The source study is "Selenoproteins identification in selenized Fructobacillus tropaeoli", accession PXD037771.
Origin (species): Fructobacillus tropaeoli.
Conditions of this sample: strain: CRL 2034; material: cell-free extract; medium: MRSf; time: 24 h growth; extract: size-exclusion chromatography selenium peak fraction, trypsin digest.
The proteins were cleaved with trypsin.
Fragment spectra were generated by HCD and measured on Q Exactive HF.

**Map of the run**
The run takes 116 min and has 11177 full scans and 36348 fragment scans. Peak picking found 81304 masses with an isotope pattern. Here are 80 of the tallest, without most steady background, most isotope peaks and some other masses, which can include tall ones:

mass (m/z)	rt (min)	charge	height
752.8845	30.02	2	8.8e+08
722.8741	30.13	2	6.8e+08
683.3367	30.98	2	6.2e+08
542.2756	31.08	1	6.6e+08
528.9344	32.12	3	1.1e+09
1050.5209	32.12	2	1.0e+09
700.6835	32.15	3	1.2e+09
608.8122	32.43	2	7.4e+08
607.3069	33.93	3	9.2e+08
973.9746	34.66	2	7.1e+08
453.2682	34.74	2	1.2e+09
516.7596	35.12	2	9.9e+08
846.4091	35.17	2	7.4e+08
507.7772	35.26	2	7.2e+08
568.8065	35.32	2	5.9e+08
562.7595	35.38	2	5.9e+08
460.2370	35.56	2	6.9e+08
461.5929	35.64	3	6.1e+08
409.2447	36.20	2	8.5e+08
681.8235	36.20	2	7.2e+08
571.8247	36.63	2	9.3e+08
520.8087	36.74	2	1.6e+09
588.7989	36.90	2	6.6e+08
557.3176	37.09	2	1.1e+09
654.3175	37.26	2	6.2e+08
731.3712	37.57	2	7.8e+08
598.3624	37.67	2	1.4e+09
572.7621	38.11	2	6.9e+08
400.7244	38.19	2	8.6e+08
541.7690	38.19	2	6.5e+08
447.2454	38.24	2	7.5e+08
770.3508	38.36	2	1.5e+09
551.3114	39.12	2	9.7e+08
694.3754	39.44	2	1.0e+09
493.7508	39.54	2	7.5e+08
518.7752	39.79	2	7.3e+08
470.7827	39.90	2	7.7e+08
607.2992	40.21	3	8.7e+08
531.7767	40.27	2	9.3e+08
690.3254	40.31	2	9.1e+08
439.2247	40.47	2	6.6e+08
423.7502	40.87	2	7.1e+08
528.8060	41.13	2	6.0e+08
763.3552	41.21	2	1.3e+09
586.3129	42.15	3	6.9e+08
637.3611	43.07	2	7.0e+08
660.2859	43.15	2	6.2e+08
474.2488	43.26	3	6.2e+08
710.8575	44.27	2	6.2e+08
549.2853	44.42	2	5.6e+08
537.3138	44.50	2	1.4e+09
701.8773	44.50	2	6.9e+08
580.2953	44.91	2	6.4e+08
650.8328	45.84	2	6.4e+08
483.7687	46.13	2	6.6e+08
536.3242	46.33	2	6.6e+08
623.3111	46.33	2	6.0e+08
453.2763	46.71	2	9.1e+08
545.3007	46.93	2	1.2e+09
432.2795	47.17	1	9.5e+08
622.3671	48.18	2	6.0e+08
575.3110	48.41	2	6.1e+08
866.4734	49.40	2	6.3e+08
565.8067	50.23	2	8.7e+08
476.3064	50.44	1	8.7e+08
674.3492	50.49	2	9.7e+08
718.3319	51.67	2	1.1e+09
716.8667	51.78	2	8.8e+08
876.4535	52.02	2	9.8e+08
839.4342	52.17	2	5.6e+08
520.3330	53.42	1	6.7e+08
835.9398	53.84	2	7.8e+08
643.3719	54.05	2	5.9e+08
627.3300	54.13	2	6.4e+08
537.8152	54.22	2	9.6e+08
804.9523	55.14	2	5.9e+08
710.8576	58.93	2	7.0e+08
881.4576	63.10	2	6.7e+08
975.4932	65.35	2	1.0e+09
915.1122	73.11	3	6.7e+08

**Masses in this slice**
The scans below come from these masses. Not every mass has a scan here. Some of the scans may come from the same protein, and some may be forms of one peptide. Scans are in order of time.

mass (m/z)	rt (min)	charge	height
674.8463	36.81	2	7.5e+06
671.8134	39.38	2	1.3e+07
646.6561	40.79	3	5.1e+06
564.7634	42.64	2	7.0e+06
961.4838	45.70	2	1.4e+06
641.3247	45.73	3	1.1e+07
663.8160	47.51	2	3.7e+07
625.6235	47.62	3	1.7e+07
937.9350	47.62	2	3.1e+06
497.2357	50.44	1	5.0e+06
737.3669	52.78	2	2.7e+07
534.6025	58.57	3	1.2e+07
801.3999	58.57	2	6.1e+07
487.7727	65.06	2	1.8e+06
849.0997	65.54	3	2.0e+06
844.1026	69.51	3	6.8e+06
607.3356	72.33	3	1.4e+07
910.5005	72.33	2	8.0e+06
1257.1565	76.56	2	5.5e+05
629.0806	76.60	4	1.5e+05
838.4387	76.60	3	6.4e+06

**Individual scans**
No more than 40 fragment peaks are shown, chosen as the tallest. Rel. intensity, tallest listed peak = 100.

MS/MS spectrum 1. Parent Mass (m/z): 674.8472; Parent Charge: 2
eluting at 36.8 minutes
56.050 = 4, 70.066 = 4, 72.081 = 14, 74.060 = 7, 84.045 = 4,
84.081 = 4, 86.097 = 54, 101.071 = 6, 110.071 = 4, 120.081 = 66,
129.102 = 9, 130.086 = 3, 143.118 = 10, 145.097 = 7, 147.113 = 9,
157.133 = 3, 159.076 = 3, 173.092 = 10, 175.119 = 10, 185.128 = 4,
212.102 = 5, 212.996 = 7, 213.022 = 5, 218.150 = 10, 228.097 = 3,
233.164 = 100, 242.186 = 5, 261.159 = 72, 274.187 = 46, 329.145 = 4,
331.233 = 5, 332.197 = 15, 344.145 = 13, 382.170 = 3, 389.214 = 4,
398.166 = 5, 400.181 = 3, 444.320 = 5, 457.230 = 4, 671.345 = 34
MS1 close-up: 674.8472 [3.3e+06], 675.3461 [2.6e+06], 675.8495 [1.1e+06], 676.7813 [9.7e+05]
Call: FLATGSTPGQDVR
Posterior probability: 0.98
Marked peaks: {"a2": 233.16, "b2": 261.16, "immonium F": 120.08, "immonium L/I": 86.10, "y2": 274.19, "y6": 671.35, "b3": 332.20, "immonium V": 72.08, "y1": 175.12, "int. AT": 173.09, "immonium T": 74.06, "int. AT-CO": 145.10, "immonium Q": 101.07, "int. PGQD": 398.17, "immonium P": 70.07, "immonium Q-NH3": 84.05, "int. LA": 185.13, "y3": 389.21, "int. GQDV": 400.18, "int. TG": 159.08, "int. LA-CO": 157.13}

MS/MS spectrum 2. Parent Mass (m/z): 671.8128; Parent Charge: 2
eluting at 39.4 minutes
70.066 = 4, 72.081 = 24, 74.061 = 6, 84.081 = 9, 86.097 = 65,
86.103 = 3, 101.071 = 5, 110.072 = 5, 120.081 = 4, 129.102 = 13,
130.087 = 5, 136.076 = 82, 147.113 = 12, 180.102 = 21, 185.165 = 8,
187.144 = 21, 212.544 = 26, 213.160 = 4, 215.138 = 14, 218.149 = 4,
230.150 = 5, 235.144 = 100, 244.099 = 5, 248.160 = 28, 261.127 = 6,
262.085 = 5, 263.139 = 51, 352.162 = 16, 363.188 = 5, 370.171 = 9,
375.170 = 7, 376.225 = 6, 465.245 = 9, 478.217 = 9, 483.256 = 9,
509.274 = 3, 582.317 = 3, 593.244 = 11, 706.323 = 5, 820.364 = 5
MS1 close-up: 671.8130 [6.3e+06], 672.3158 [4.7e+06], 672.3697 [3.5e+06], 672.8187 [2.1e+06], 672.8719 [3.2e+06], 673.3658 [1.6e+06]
Call: YVIM[+15.9949]NLDDDTK
Posterior probability: 0.99
Marked peaks: {"a2": 235.14, "immonium Y": 136.08, "immonium L/I": 86.10, "b2": 263.14, "y2": 248.16, "immonium V": 72.08, "y1-H2O": 129.10, "y1": 147.11, "y5": 593.24, "immonium K-NH3": 84.08, "y4": 478.22, "int. VI-CO": 185.17, "int. IM[+15.9949]N": 375.17, "b3": 376.23, "int. IM[+15.9949]": 261.13, "immonium T": 74.06, "y3": 363.19, "y1-NH3": 130.09, "y7": 820.36, "y6": 706.32, "y2-H2O": 230.15, "int. M[+15.9949]N": 262.09, "int. VI": 213.16}

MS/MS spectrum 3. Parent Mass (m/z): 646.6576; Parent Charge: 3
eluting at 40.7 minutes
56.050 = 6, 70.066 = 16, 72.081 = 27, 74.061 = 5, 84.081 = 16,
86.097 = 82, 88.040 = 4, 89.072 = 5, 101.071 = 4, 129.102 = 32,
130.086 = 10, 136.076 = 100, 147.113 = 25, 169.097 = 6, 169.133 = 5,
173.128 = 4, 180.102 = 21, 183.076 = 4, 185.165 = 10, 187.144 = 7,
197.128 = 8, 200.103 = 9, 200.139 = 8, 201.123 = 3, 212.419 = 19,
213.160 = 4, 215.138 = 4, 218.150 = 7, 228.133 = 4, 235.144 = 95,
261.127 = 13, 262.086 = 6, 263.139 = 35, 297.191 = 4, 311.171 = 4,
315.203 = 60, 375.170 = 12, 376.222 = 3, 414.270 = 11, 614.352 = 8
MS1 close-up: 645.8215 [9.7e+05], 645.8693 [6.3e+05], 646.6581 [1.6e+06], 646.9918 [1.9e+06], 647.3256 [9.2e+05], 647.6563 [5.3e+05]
Against scan 2, the neutral mass is about 595.34 Da heavier. Recurring here: that scan's b2, b3 and y1.
Call: YVIM[+15.9949]NLDDDTKAEVPAK
Posterior probability: 0.90
Marked peaks: {"immonium Y": 136.08, "a2": 235.14, "immonium L/I": 86.10, "y3": 315.20, "b2": 263.14, "y1-H2O": 129.10, "immonium V": 72.08, "y1": 147.11, "immonium K-NH3": 84.08, "immonium P": 70.07, "int. IM[+15.9949]": 261.13, "int. IM[+15.9949]N": 375.17, "y4": 414.27, "y1-NH3": 130.09, "int. VI-CO": 185.17, "int. VP": 197.13, "y6": 614.35, "y2-H2O": 200.14, "y2": 218.15, "int. M[+15.9949]N": 262.09, "int. PA": 169.10, "y1^2": 74.06, "int. VP-CO": 169.13, "int. NL": 228.13, "y3-H2O": 297.19, "int. VI": 213.16, "immonium D": 88.04, "b3": 376.22, "y2-NH3": 201.12}

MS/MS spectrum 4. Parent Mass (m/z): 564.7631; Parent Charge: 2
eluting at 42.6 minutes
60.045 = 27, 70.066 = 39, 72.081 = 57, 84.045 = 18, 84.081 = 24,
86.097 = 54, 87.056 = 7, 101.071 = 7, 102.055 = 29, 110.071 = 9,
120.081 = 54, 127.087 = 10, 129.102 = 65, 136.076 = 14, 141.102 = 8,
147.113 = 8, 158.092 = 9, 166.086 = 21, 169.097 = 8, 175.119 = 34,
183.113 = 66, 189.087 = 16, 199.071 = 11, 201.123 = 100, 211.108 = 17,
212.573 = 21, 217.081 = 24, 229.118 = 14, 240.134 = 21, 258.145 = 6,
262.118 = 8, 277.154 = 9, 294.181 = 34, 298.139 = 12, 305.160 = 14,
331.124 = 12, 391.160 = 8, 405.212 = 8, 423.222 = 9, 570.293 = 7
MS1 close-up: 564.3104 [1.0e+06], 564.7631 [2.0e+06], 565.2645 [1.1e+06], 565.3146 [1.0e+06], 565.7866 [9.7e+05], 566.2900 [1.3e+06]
Call: EVSENFEKF
Posterior probability: 0.99
Marked peaks: {"a2": 201.12, "immonium V": 72.08, "immonium F": 120.08, "y2": 294.18, "a1": 102.06, "immonium S": 60.05, "immonium K-NH3": 84.08, "int. SE": 217.08, "int. EK-H2O": 240.13, "y1": 166.09, "immonium E-H2O": 84.05, "b2-H2O": 211.11, "int. SE-CO": 189.09, "b2": 229.12, "int. SEN": 331.12, "b3-H2O": 298.14, "int. SE-H2O": 199.07, "y2-NH3": 277.15, "y3": 423.22, "y3-H2O": 405.21, "int. NF": 262.12, "int. ENF": 391.16, "immonium N": 87.06, "y4": 570.29, "int. EK": 258.15}

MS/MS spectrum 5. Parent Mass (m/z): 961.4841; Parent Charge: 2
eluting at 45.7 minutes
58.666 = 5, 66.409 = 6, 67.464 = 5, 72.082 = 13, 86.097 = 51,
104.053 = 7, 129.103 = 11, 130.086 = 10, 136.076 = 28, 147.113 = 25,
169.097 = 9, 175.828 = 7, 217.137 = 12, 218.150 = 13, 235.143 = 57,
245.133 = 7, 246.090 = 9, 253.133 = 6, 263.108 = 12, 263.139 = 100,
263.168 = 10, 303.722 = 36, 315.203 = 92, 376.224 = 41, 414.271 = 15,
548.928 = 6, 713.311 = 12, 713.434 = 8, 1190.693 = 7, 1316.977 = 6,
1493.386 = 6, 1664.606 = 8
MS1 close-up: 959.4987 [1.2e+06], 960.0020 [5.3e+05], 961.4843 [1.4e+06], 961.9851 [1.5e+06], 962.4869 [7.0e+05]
Against scan 3, the neutral mass is about 16.00 Da lighter. The peaks in common include that scan's b2, b3, y1, y2, y3 and y4.
Call: YVIMNLDDDTKAEVPAK
Posterior probability: 0.90
Marked peaks: {"b2": 263.14, "y3": 315.20, "a2": 235.14, "immonium L/I": 86.10, "b3": 376.22, "immonium Y": 136.08, "y1": 147.11, "y4": 414.27, "immonium V": 72.08, "y2": 218.15, "int. IM-CO": 217.14, "y1-H2O": 129.10, "y1-NH3": 130.09, "int. PA": 169.10, "int. MN": 246.09, "int. IM": 245.13, "immonium M": 104.05}

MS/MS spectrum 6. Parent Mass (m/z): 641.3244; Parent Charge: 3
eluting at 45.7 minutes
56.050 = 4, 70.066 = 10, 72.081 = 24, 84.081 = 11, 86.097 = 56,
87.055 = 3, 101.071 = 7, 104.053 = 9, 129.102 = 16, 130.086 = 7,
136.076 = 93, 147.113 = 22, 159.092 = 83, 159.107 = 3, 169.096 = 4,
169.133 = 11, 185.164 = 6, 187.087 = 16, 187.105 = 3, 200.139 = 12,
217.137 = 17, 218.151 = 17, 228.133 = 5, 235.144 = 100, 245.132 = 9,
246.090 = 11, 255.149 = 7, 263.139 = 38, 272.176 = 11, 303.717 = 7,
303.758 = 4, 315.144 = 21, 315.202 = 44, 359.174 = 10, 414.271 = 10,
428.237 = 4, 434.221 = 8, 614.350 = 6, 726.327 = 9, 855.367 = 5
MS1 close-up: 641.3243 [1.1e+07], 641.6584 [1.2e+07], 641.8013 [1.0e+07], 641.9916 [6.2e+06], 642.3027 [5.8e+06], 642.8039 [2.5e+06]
The same neutral mass as scan 5, at another charge and at about the same time. The peaks in common include scan 5's b2, y1, y2, y3 and y4.
Call: YVIMNLDDDTKAEVPAK
Posterior probability: 0.90
Marked peaks: {"a2": 235.14, "immonium Y": 136.08, "immonium L/I": 86.10, "y3": 315.20, "b2": 263.14, "immonium V": 72.08, "y1": 147.11, "y2": 218.15, "int. IM-CO": 217.14, "y1-H2O": 129.10, "y2-H2O": 200.14, "int. MN": 246.09, "immonium K-NH3": 84.08, "immonium P": 70.07, "y4": 414.27, "int. IMN": 359.17, "int. IM": 245.13, "immonium M": 104.05, "y1-NH3": 130.09, "y6": 614.35, "int. NL": 228.13, "int. PA": 169.10, "immonium N": 87.06}
Another precursor seems to contribute: GAWLEYETDAK, 2+, precursor 641.80. Ions: b3 315.14, y4 434.22, y6 726.33, y7 855.37

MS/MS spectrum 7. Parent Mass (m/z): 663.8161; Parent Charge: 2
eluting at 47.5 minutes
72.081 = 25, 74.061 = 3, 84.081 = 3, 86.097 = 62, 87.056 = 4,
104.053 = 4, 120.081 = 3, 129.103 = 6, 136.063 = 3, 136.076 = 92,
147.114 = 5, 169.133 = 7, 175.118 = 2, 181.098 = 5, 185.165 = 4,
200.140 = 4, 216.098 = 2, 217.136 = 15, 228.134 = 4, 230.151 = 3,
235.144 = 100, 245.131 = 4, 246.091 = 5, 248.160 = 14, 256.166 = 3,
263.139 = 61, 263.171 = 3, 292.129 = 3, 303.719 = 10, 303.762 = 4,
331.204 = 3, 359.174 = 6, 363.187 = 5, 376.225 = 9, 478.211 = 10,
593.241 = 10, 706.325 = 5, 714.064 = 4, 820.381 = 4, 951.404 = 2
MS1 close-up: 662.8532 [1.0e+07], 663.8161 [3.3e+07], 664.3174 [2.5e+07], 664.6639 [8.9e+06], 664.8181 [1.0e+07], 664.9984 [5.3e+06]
Compared with scan 2, this peptide measures about 15.99 Da lighter. The peaks in common include scan 2's b3, y1, y2, y3, y4, y5, y6 and y7.
Call: YVIMNLDDDTK
Posterior probability: 0.99
Marked peaks: {"a2": 235.14, "immonium Y": 136.08, "immonium L/I": 86.10, "b2": 263.14, "immonium V": 72.08, "y2": 248.16, "y4": 478.21, "y5": 593.24, "b3": 376.23, "int. IMN": 359.17, "y1-H2O": 129.10, "y3": 363.19, "y6": 706.33, "int. MN": 246.09, "y1": 147.11, "int. NL": 228.13, "y7": 820.38, "b2-H2O": 245.13, "immonium M": 104.05, "int. NL-CO": 200.14, "immonium N": 87.06, "immonium K-NH3": 84.08, "immonium T": 74.06, "y2-H2O": 230.15, "y8": 951.40}

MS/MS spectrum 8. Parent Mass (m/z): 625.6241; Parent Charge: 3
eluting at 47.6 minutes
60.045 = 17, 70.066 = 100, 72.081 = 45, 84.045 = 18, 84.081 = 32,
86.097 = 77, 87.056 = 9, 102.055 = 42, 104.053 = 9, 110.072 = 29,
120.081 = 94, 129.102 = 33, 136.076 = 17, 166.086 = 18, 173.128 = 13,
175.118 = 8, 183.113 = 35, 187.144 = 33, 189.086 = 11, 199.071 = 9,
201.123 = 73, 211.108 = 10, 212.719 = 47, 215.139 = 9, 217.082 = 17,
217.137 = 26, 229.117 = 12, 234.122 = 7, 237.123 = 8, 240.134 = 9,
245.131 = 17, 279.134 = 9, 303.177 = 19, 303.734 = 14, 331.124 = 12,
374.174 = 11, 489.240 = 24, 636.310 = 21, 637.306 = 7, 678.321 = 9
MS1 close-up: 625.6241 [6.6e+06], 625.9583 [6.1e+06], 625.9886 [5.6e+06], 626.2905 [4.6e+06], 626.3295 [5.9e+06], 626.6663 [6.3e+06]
Call: EVSENFEKFEFGEAGR
Posterior probability: 0.90
Marked peaks: {"immonium F": 120.08, "a2": 201.12, "immonium V": 72.08, "a1": 102.06, "immonium K-NH3": 84.08, "y5": 489.24, "y6": 636.31, "y3": 303.18, "immonium E-H2O": 84.05, "immonium S": 60.05, "int. SEN": 331.12, "b2": 229.12, "y7-H2O^2": 374.17, "b2-H2O": 211.11, "immonium N": 87.06, "y1": 175.12}

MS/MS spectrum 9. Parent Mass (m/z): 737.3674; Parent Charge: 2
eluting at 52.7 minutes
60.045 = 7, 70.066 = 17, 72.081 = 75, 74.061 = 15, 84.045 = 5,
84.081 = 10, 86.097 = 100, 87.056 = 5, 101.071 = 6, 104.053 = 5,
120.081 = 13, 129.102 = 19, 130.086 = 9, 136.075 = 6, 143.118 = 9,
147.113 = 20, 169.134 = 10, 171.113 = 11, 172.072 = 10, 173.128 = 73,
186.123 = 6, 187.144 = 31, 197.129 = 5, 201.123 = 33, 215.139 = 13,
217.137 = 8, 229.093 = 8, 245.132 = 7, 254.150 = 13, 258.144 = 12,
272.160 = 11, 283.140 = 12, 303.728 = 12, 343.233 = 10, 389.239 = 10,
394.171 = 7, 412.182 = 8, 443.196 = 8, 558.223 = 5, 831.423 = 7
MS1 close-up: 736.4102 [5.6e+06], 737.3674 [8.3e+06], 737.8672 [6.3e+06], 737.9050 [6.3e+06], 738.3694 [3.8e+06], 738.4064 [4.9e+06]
Call: SLGNGVDPMDVIEK
Posterior probability: 0.90
Marked peaks: {"immonium L/I": 86.10, "immonium V": 72.08, "a2": 173.13, "b2": 201.12, "y1": 147.11, "y1-H2O": 129.10, "immonium P": 70.07, "b3": 258.14, "int. LG": 171.11, "int. GN": 172.07, "immonium K-NH3": 84.08, "y3": 389.24, "int. LG-CO": 143.12, "y1-NH3": 130.09, "b5-NH3": 412.18, "int. VDPM": 443.20, "int. GNG": 229.09, "y7": 831.42, "a1": 60.05, "immonium N": 87.06, "immonium E-H2O": 84.05, "immonium M": 104.05}

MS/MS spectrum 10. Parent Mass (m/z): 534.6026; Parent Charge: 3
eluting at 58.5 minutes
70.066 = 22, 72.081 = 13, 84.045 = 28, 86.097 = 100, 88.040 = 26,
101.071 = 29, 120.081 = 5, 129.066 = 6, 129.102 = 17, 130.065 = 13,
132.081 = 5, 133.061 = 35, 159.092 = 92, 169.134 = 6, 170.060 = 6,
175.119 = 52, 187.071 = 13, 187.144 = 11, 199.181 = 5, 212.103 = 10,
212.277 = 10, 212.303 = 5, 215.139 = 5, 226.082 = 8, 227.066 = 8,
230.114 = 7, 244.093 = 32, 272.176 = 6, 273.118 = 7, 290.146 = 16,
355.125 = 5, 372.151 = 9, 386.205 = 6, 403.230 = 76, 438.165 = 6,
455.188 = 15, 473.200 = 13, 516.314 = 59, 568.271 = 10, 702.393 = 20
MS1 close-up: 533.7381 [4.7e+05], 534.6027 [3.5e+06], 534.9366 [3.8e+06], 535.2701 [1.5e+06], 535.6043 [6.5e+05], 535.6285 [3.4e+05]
Call: DQQTLADQWILDR
Posterior probability: 0.99
Marked peaks: {"immonium L/I": 86.10, "immonium W": 159.09, "y3": 403.23, "y4": 516.31, "y1": 175.12, "b2": 244.09, "immonium Q": 101.07, "immonium Q-NH3": 84.05, "a1": 88.04, "y5": 702.39, "y2": 290.15, "b4-H2O": 455.19, "int. AD": 187.07, "b4": 473.20, "int. TL-CO": 187.14, "b5-H2O": 568.27, "int. QT-H2O": 212.10, "b3": 372.15, "b2-H2O": 226.08, "b2-NH3": 227.07, "int. QT": 230.11, "y2-NH3": 273.12, "y3-NH3": 386.21, "int. TL": 215.14, "b3-NH3": 355.13}

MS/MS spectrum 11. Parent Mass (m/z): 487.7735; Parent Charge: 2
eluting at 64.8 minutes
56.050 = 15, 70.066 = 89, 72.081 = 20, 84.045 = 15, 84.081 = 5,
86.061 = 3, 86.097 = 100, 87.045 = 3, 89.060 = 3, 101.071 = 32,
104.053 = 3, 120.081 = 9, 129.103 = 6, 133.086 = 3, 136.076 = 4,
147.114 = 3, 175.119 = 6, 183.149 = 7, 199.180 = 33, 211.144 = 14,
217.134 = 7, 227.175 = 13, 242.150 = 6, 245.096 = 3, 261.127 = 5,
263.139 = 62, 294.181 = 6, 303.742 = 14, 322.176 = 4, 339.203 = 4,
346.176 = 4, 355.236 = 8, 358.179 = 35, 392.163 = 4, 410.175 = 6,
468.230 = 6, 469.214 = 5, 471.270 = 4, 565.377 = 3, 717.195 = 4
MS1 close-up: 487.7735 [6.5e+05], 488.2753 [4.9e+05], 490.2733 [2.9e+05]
Call: LLQPIM[+15.9949]PF
Posterior probability: 0.95
Marked peaks: {"immonium L/I": 86.10, "immonium P": 70.07, "y2": 263.14, "int. PIM[+15.9949]": 358.18, "a2": 199.18, "immonium Q": 101.07, "immonium Q-NH3": 84.05, "int. PI": 211.14, "b2": 227.18, "immonium F": 120.08, "b3": 355.24, "int. PI-CO": 183.15, "y3": 410.18, "int. LQ": 242.15, "int. IM[+15.9949]": 261.13, "y3-H2O": 392.16, "int. LQP": 339.20, "y3-CH4SO": 346.18, "immonium M": 104.05, "int. M[+15.9949]P": 245.10, "b5": 565.38}

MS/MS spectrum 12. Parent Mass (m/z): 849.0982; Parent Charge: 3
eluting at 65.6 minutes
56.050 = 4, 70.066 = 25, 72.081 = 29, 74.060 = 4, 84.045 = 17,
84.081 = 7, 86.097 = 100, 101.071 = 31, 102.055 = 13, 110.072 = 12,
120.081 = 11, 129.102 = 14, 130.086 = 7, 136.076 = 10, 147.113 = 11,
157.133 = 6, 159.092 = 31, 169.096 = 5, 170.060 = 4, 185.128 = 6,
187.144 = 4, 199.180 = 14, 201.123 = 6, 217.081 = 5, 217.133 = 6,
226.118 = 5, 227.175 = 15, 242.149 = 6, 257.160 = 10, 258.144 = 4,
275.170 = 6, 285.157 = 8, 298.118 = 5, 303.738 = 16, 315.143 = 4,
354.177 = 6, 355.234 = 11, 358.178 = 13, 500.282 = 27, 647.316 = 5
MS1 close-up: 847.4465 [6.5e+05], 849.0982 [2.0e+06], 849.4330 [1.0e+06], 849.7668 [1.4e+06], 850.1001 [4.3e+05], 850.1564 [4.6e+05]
Call: LLQPIM[+15.9949]PFVSEAIWQEM[+15.9949]PQQK
Posterior probability: 0.90
Marked peaks: {"immonium L/I": 86.10, "immonium W": 159.09, "immonium Q": 101.07, "immonium V": 72.08, "y4": 500.28, "immonium P": 70.07, "immonium E-H2O": 84.05, "b2": 227.18, "a2": 199.18, "y1-H2O": 129.10, "int. PIM[+15.9949]": 358.18, "immonium E": 102.06, "y1": 147.11, "immonium F": 120.08, "b3": 355.23, "y2-H2O": 257.16, "immonium K-NH3": 84.08, "y1-NH3": 130.09, "int. LQ": 242.15, "y2": 275.17, "int. AI-CO": 157.13, "int. PQQ": 354.18, "int. AI": 185.13, "int. QP": 226.12, "int. SE": 217.08, "y5": 647.32, "y1^2": 74.06, "int. WQ": 315.14, "y2-NH3": 258.14}

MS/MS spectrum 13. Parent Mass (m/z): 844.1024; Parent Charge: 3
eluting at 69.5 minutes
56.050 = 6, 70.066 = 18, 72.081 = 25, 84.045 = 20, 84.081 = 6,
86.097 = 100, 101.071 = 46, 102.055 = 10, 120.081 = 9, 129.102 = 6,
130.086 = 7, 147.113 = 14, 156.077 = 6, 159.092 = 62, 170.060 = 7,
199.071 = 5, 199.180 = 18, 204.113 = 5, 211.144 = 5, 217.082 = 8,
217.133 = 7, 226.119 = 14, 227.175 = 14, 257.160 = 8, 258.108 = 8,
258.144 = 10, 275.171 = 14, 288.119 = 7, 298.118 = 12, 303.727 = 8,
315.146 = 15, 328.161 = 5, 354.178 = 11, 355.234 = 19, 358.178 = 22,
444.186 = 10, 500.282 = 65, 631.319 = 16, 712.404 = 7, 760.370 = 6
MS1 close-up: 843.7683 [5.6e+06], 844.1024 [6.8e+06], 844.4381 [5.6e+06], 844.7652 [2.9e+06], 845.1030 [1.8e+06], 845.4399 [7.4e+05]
Call: LLQPIM[+15.9949]PFVSEAIWQEMPQQK via the M+1 peak
Posterior probability: 0.90
Marked peaks: {"immonium L/I": 86.10, "y4": 500.28, "immonium W": 159.09, "immonium Q": 101.07, "immonium V": 72.08, "int. PIM[+15.9949]": 358.18, "immonium E-H2O": 84.05, "b3": 355.23, "a2": 199.18, "immonium P": 70.07, "y5": 631.32, "int. WQ": 315.15, "y2": 275.17, "b2": 227.18, "int. QP": 226.12, "y1": 147.11, "int. PQQ": 354.18, "immonium E": 102.06, "int. WQE": 444.19, "y2-NH3": 258.14, "immonium F": 120.08, "y2-H2O": 257.16, "int. QE": 258.11, "int. SE": 217.08, "b6": 712.40, "y1-NH3": 130.09, "int. SEA": 288.12, "y6": 760.37, "immonium K-NH3": 84.08, "y1-H2O": 129.10, "int. PI": 211.14, "int. SE-H2O": 199.07}

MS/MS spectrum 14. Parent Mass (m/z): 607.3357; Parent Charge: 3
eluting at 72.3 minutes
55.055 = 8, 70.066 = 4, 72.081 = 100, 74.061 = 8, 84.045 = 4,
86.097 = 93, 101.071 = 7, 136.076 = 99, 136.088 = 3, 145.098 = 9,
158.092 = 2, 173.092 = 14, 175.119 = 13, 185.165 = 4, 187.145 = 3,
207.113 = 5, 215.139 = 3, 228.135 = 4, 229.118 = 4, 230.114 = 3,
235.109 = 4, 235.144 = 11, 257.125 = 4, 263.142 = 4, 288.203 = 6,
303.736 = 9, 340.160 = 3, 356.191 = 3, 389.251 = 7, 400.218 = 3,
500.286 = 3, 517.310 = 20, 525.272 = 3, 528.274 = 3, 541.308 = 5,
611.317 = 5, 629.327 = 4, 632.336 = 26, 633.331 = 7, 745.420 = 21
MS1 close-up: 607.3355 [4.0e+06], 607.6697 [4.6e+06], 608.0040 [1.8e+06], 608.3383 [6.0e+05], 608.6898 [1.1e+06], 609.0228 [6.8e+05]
Call: TAVQQTLAYVLDQTLR
Posterior probability: 0.99
Marked peaks: {"immonium V": 72.08, "immonium Y": 136.08, "immonium L/I": 86.10, "y5": 632.34, "y6": 745.42, "y4": 517.31, "b2": 173.09, "y1": 175.12, "a2": 145.10, "a1": 74.06, "immonium Q": 101.07, "y3": 389.25, "y2": 288.20, "b6-H2O": 611.32, "int. AY-CO": 207.11, "immonium Q-NH3": 84.05, "int. LD": 229.12, "int. AY": 235.11, "int. QQ": 257.13, "int. VQ": 228.14, "b6": 629.33, "b4": 400.22, "y4-NH3": 500.29, "int. QT": 230.11, "int. VQQ": 356.19, "b5": 528.27, "int. TL-CO": 187.15, "int. TL": 215.14, "y1-NH3": 158.09}

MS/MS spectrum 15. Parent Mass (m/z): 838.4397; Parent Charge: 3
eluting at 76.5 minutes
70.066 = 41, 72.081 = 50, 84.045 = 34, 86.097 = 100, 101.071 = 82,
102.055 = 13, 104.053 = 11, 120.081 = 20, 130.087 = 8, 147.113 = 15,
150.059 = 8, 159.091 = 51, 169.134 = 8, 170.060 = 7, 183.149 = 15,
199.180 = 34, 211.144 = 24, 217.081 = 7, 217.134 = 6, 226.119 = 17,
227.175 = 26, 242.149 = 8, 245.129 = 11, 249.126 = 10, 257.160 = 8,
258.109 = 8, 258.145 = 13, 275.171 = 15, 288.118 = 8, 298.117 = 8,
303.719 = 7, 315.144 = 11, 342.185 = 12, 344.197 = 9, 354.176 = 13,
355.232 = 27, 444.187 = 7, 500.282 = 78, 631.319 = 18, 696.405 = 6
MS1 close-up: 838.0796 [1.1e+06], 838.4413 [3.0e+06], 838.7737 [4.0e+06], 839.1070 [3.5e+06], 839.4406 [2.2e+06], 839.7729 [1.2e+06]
Relative to scan 12, this peptide measures about 31.98 Da lighter. Recurring here: that scan's b2, b3, y1, y2 and y4.
Call: LLQPIMPFVSEAIWQEMPQQK
Posterior probability: 0.90
Marked peaks: {"immonium L/I": 86.10, "immonium Q": 101.07, "y4": 500.28, "immonium W": 159.09, "immonium V": 72.08, "immonium P": 70.07, "immonium E-H2O": 84.05, "a2": 199.18, "b3": 355.23, "b2": 227.18, "int. PI": 211.14, "immonium F": 120.08, "y5": 631.32, "int. QP": 226.12, "y1": 147.11, "int. PI-CO": 183.15, "y2": 275.17, "y2-NH3": 258.15, "int. PQQ": 354.18, "immonium E": 102.06, "int. PIM": 342.19, "int. WQ": 315.14, "immonium M": 104.05, "int. IM": 245.13, "int. PFV": 344.20, "int. QE": 258.11, "y1-NH3": 130.09, "int. SEA": 288.12, "y2-H2O": 257.16, "int. LQ": 242.15, "int. WQE": 444.19, "int. SE": 217.08, "b6": 696.41}

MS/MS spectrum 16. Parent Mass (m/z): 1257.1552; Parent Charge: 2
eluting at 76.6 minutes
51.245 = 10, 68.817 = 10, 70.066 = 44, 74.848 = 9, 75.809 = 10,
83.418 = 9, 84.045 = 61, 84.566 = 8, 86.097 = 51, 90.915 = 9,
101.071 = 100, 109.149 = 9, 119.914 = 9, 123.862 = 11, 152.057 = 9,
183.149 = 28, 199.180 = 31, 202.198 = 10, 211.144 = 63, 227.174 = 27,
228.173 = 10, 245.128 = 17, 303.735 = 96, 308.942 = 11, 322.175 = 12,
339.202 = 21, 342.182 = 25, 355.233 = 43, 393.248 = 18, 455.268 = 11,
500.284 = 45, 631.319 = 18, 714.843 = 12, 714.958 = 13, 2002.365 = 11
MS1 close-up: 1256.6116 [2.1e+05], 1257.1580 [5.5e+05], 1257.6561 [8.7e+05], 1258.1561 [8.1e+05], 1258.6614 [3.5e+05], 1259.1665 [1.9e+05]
Same neutral mass as scan 15, at another charge and at about the same time. The peaks in common include that scan's b2, b3, y4 and y5.
Call: LLQPIMPFVSEAIWQEMPQQK
Posterior probability: 0.60
Marked peaks: {"immonium Q": 101.07, "immonium E-H2O": 84.05, "immonium L/I": 86.10, "y4": 500.28, "immonium P": 70.07, "b3": 355.23, "a2": 199.18, "b2": 227.17, "int. PIM": 342.18, "int. LQP": 339.20, "y5": 631.32}

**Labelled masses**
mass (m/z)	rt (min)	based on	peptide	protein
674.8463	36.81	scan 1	FLATGSTPGQDVR	valS
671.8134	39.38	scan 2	YVIM[+15.9949]NLDDDTK	valS
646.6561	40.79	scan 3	YVIM[+15.9949]NLDDDTKAEVPAK	valS
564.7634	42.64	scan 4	EVSENFEKF	valS
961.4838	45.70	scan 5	YVIMNLDDDTKAEVPAK	valS
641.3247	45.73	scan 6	YVIMNLDDDTKAEVPAK	valS
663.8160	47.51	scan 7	YVIMNLDDDTK	valS
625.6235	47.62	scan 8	EVSENFEKFEFGEAGR	valS
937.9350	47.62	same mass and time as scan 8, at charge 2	EVSENFEKFEFGEAGR	valS
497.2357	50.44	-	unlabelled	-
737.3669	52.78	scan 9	SLGNGVDPMDVIEK	valS
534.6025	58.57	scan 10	DQQTLADQWILDR	valS
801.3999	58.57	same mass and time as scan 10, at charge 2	DQQTLADQWILDR	valS
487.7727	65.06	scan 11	LLQPIM[+15.9949]PF	valS
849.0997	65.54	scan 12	LLQPIM[+15.9949]PFVSEAIWQEM[+15.9949]PQQK	valS
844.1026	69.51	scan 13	LLQPIM[+15.9949]PFVSEAIWQEMPQQK via the M+1 peak	valS
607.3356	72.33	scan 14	TAVQQTLAYVLDQTLR	valS
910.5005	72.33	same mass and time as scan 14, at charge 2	TAVQQTLAYVLDQTLR	valS
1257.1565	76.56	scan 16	LLQPIMPFVSEAIWQEMPQQK (uncertain)	valS, if the peptide is right
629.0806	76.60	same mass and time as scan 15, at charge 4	LLQPIMPFVSEAIWQEMPQQK	valS
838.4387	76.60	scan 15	LLQPIMPFVSEAIWQEMPQQK	valS

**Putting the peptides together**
- Scans 1, 2, 3, 4, 5, 6, 7, 8, 9, 10, 11, 12, 13, 14 and 15: 10 peptides of Valine--tRNA ligase (valS, A0A3F3GZL7). These scans cover residues 539-552, 561-573, 595-624, 631-646 and 675-711 of its 893 residues. Scan 16 may belong here too.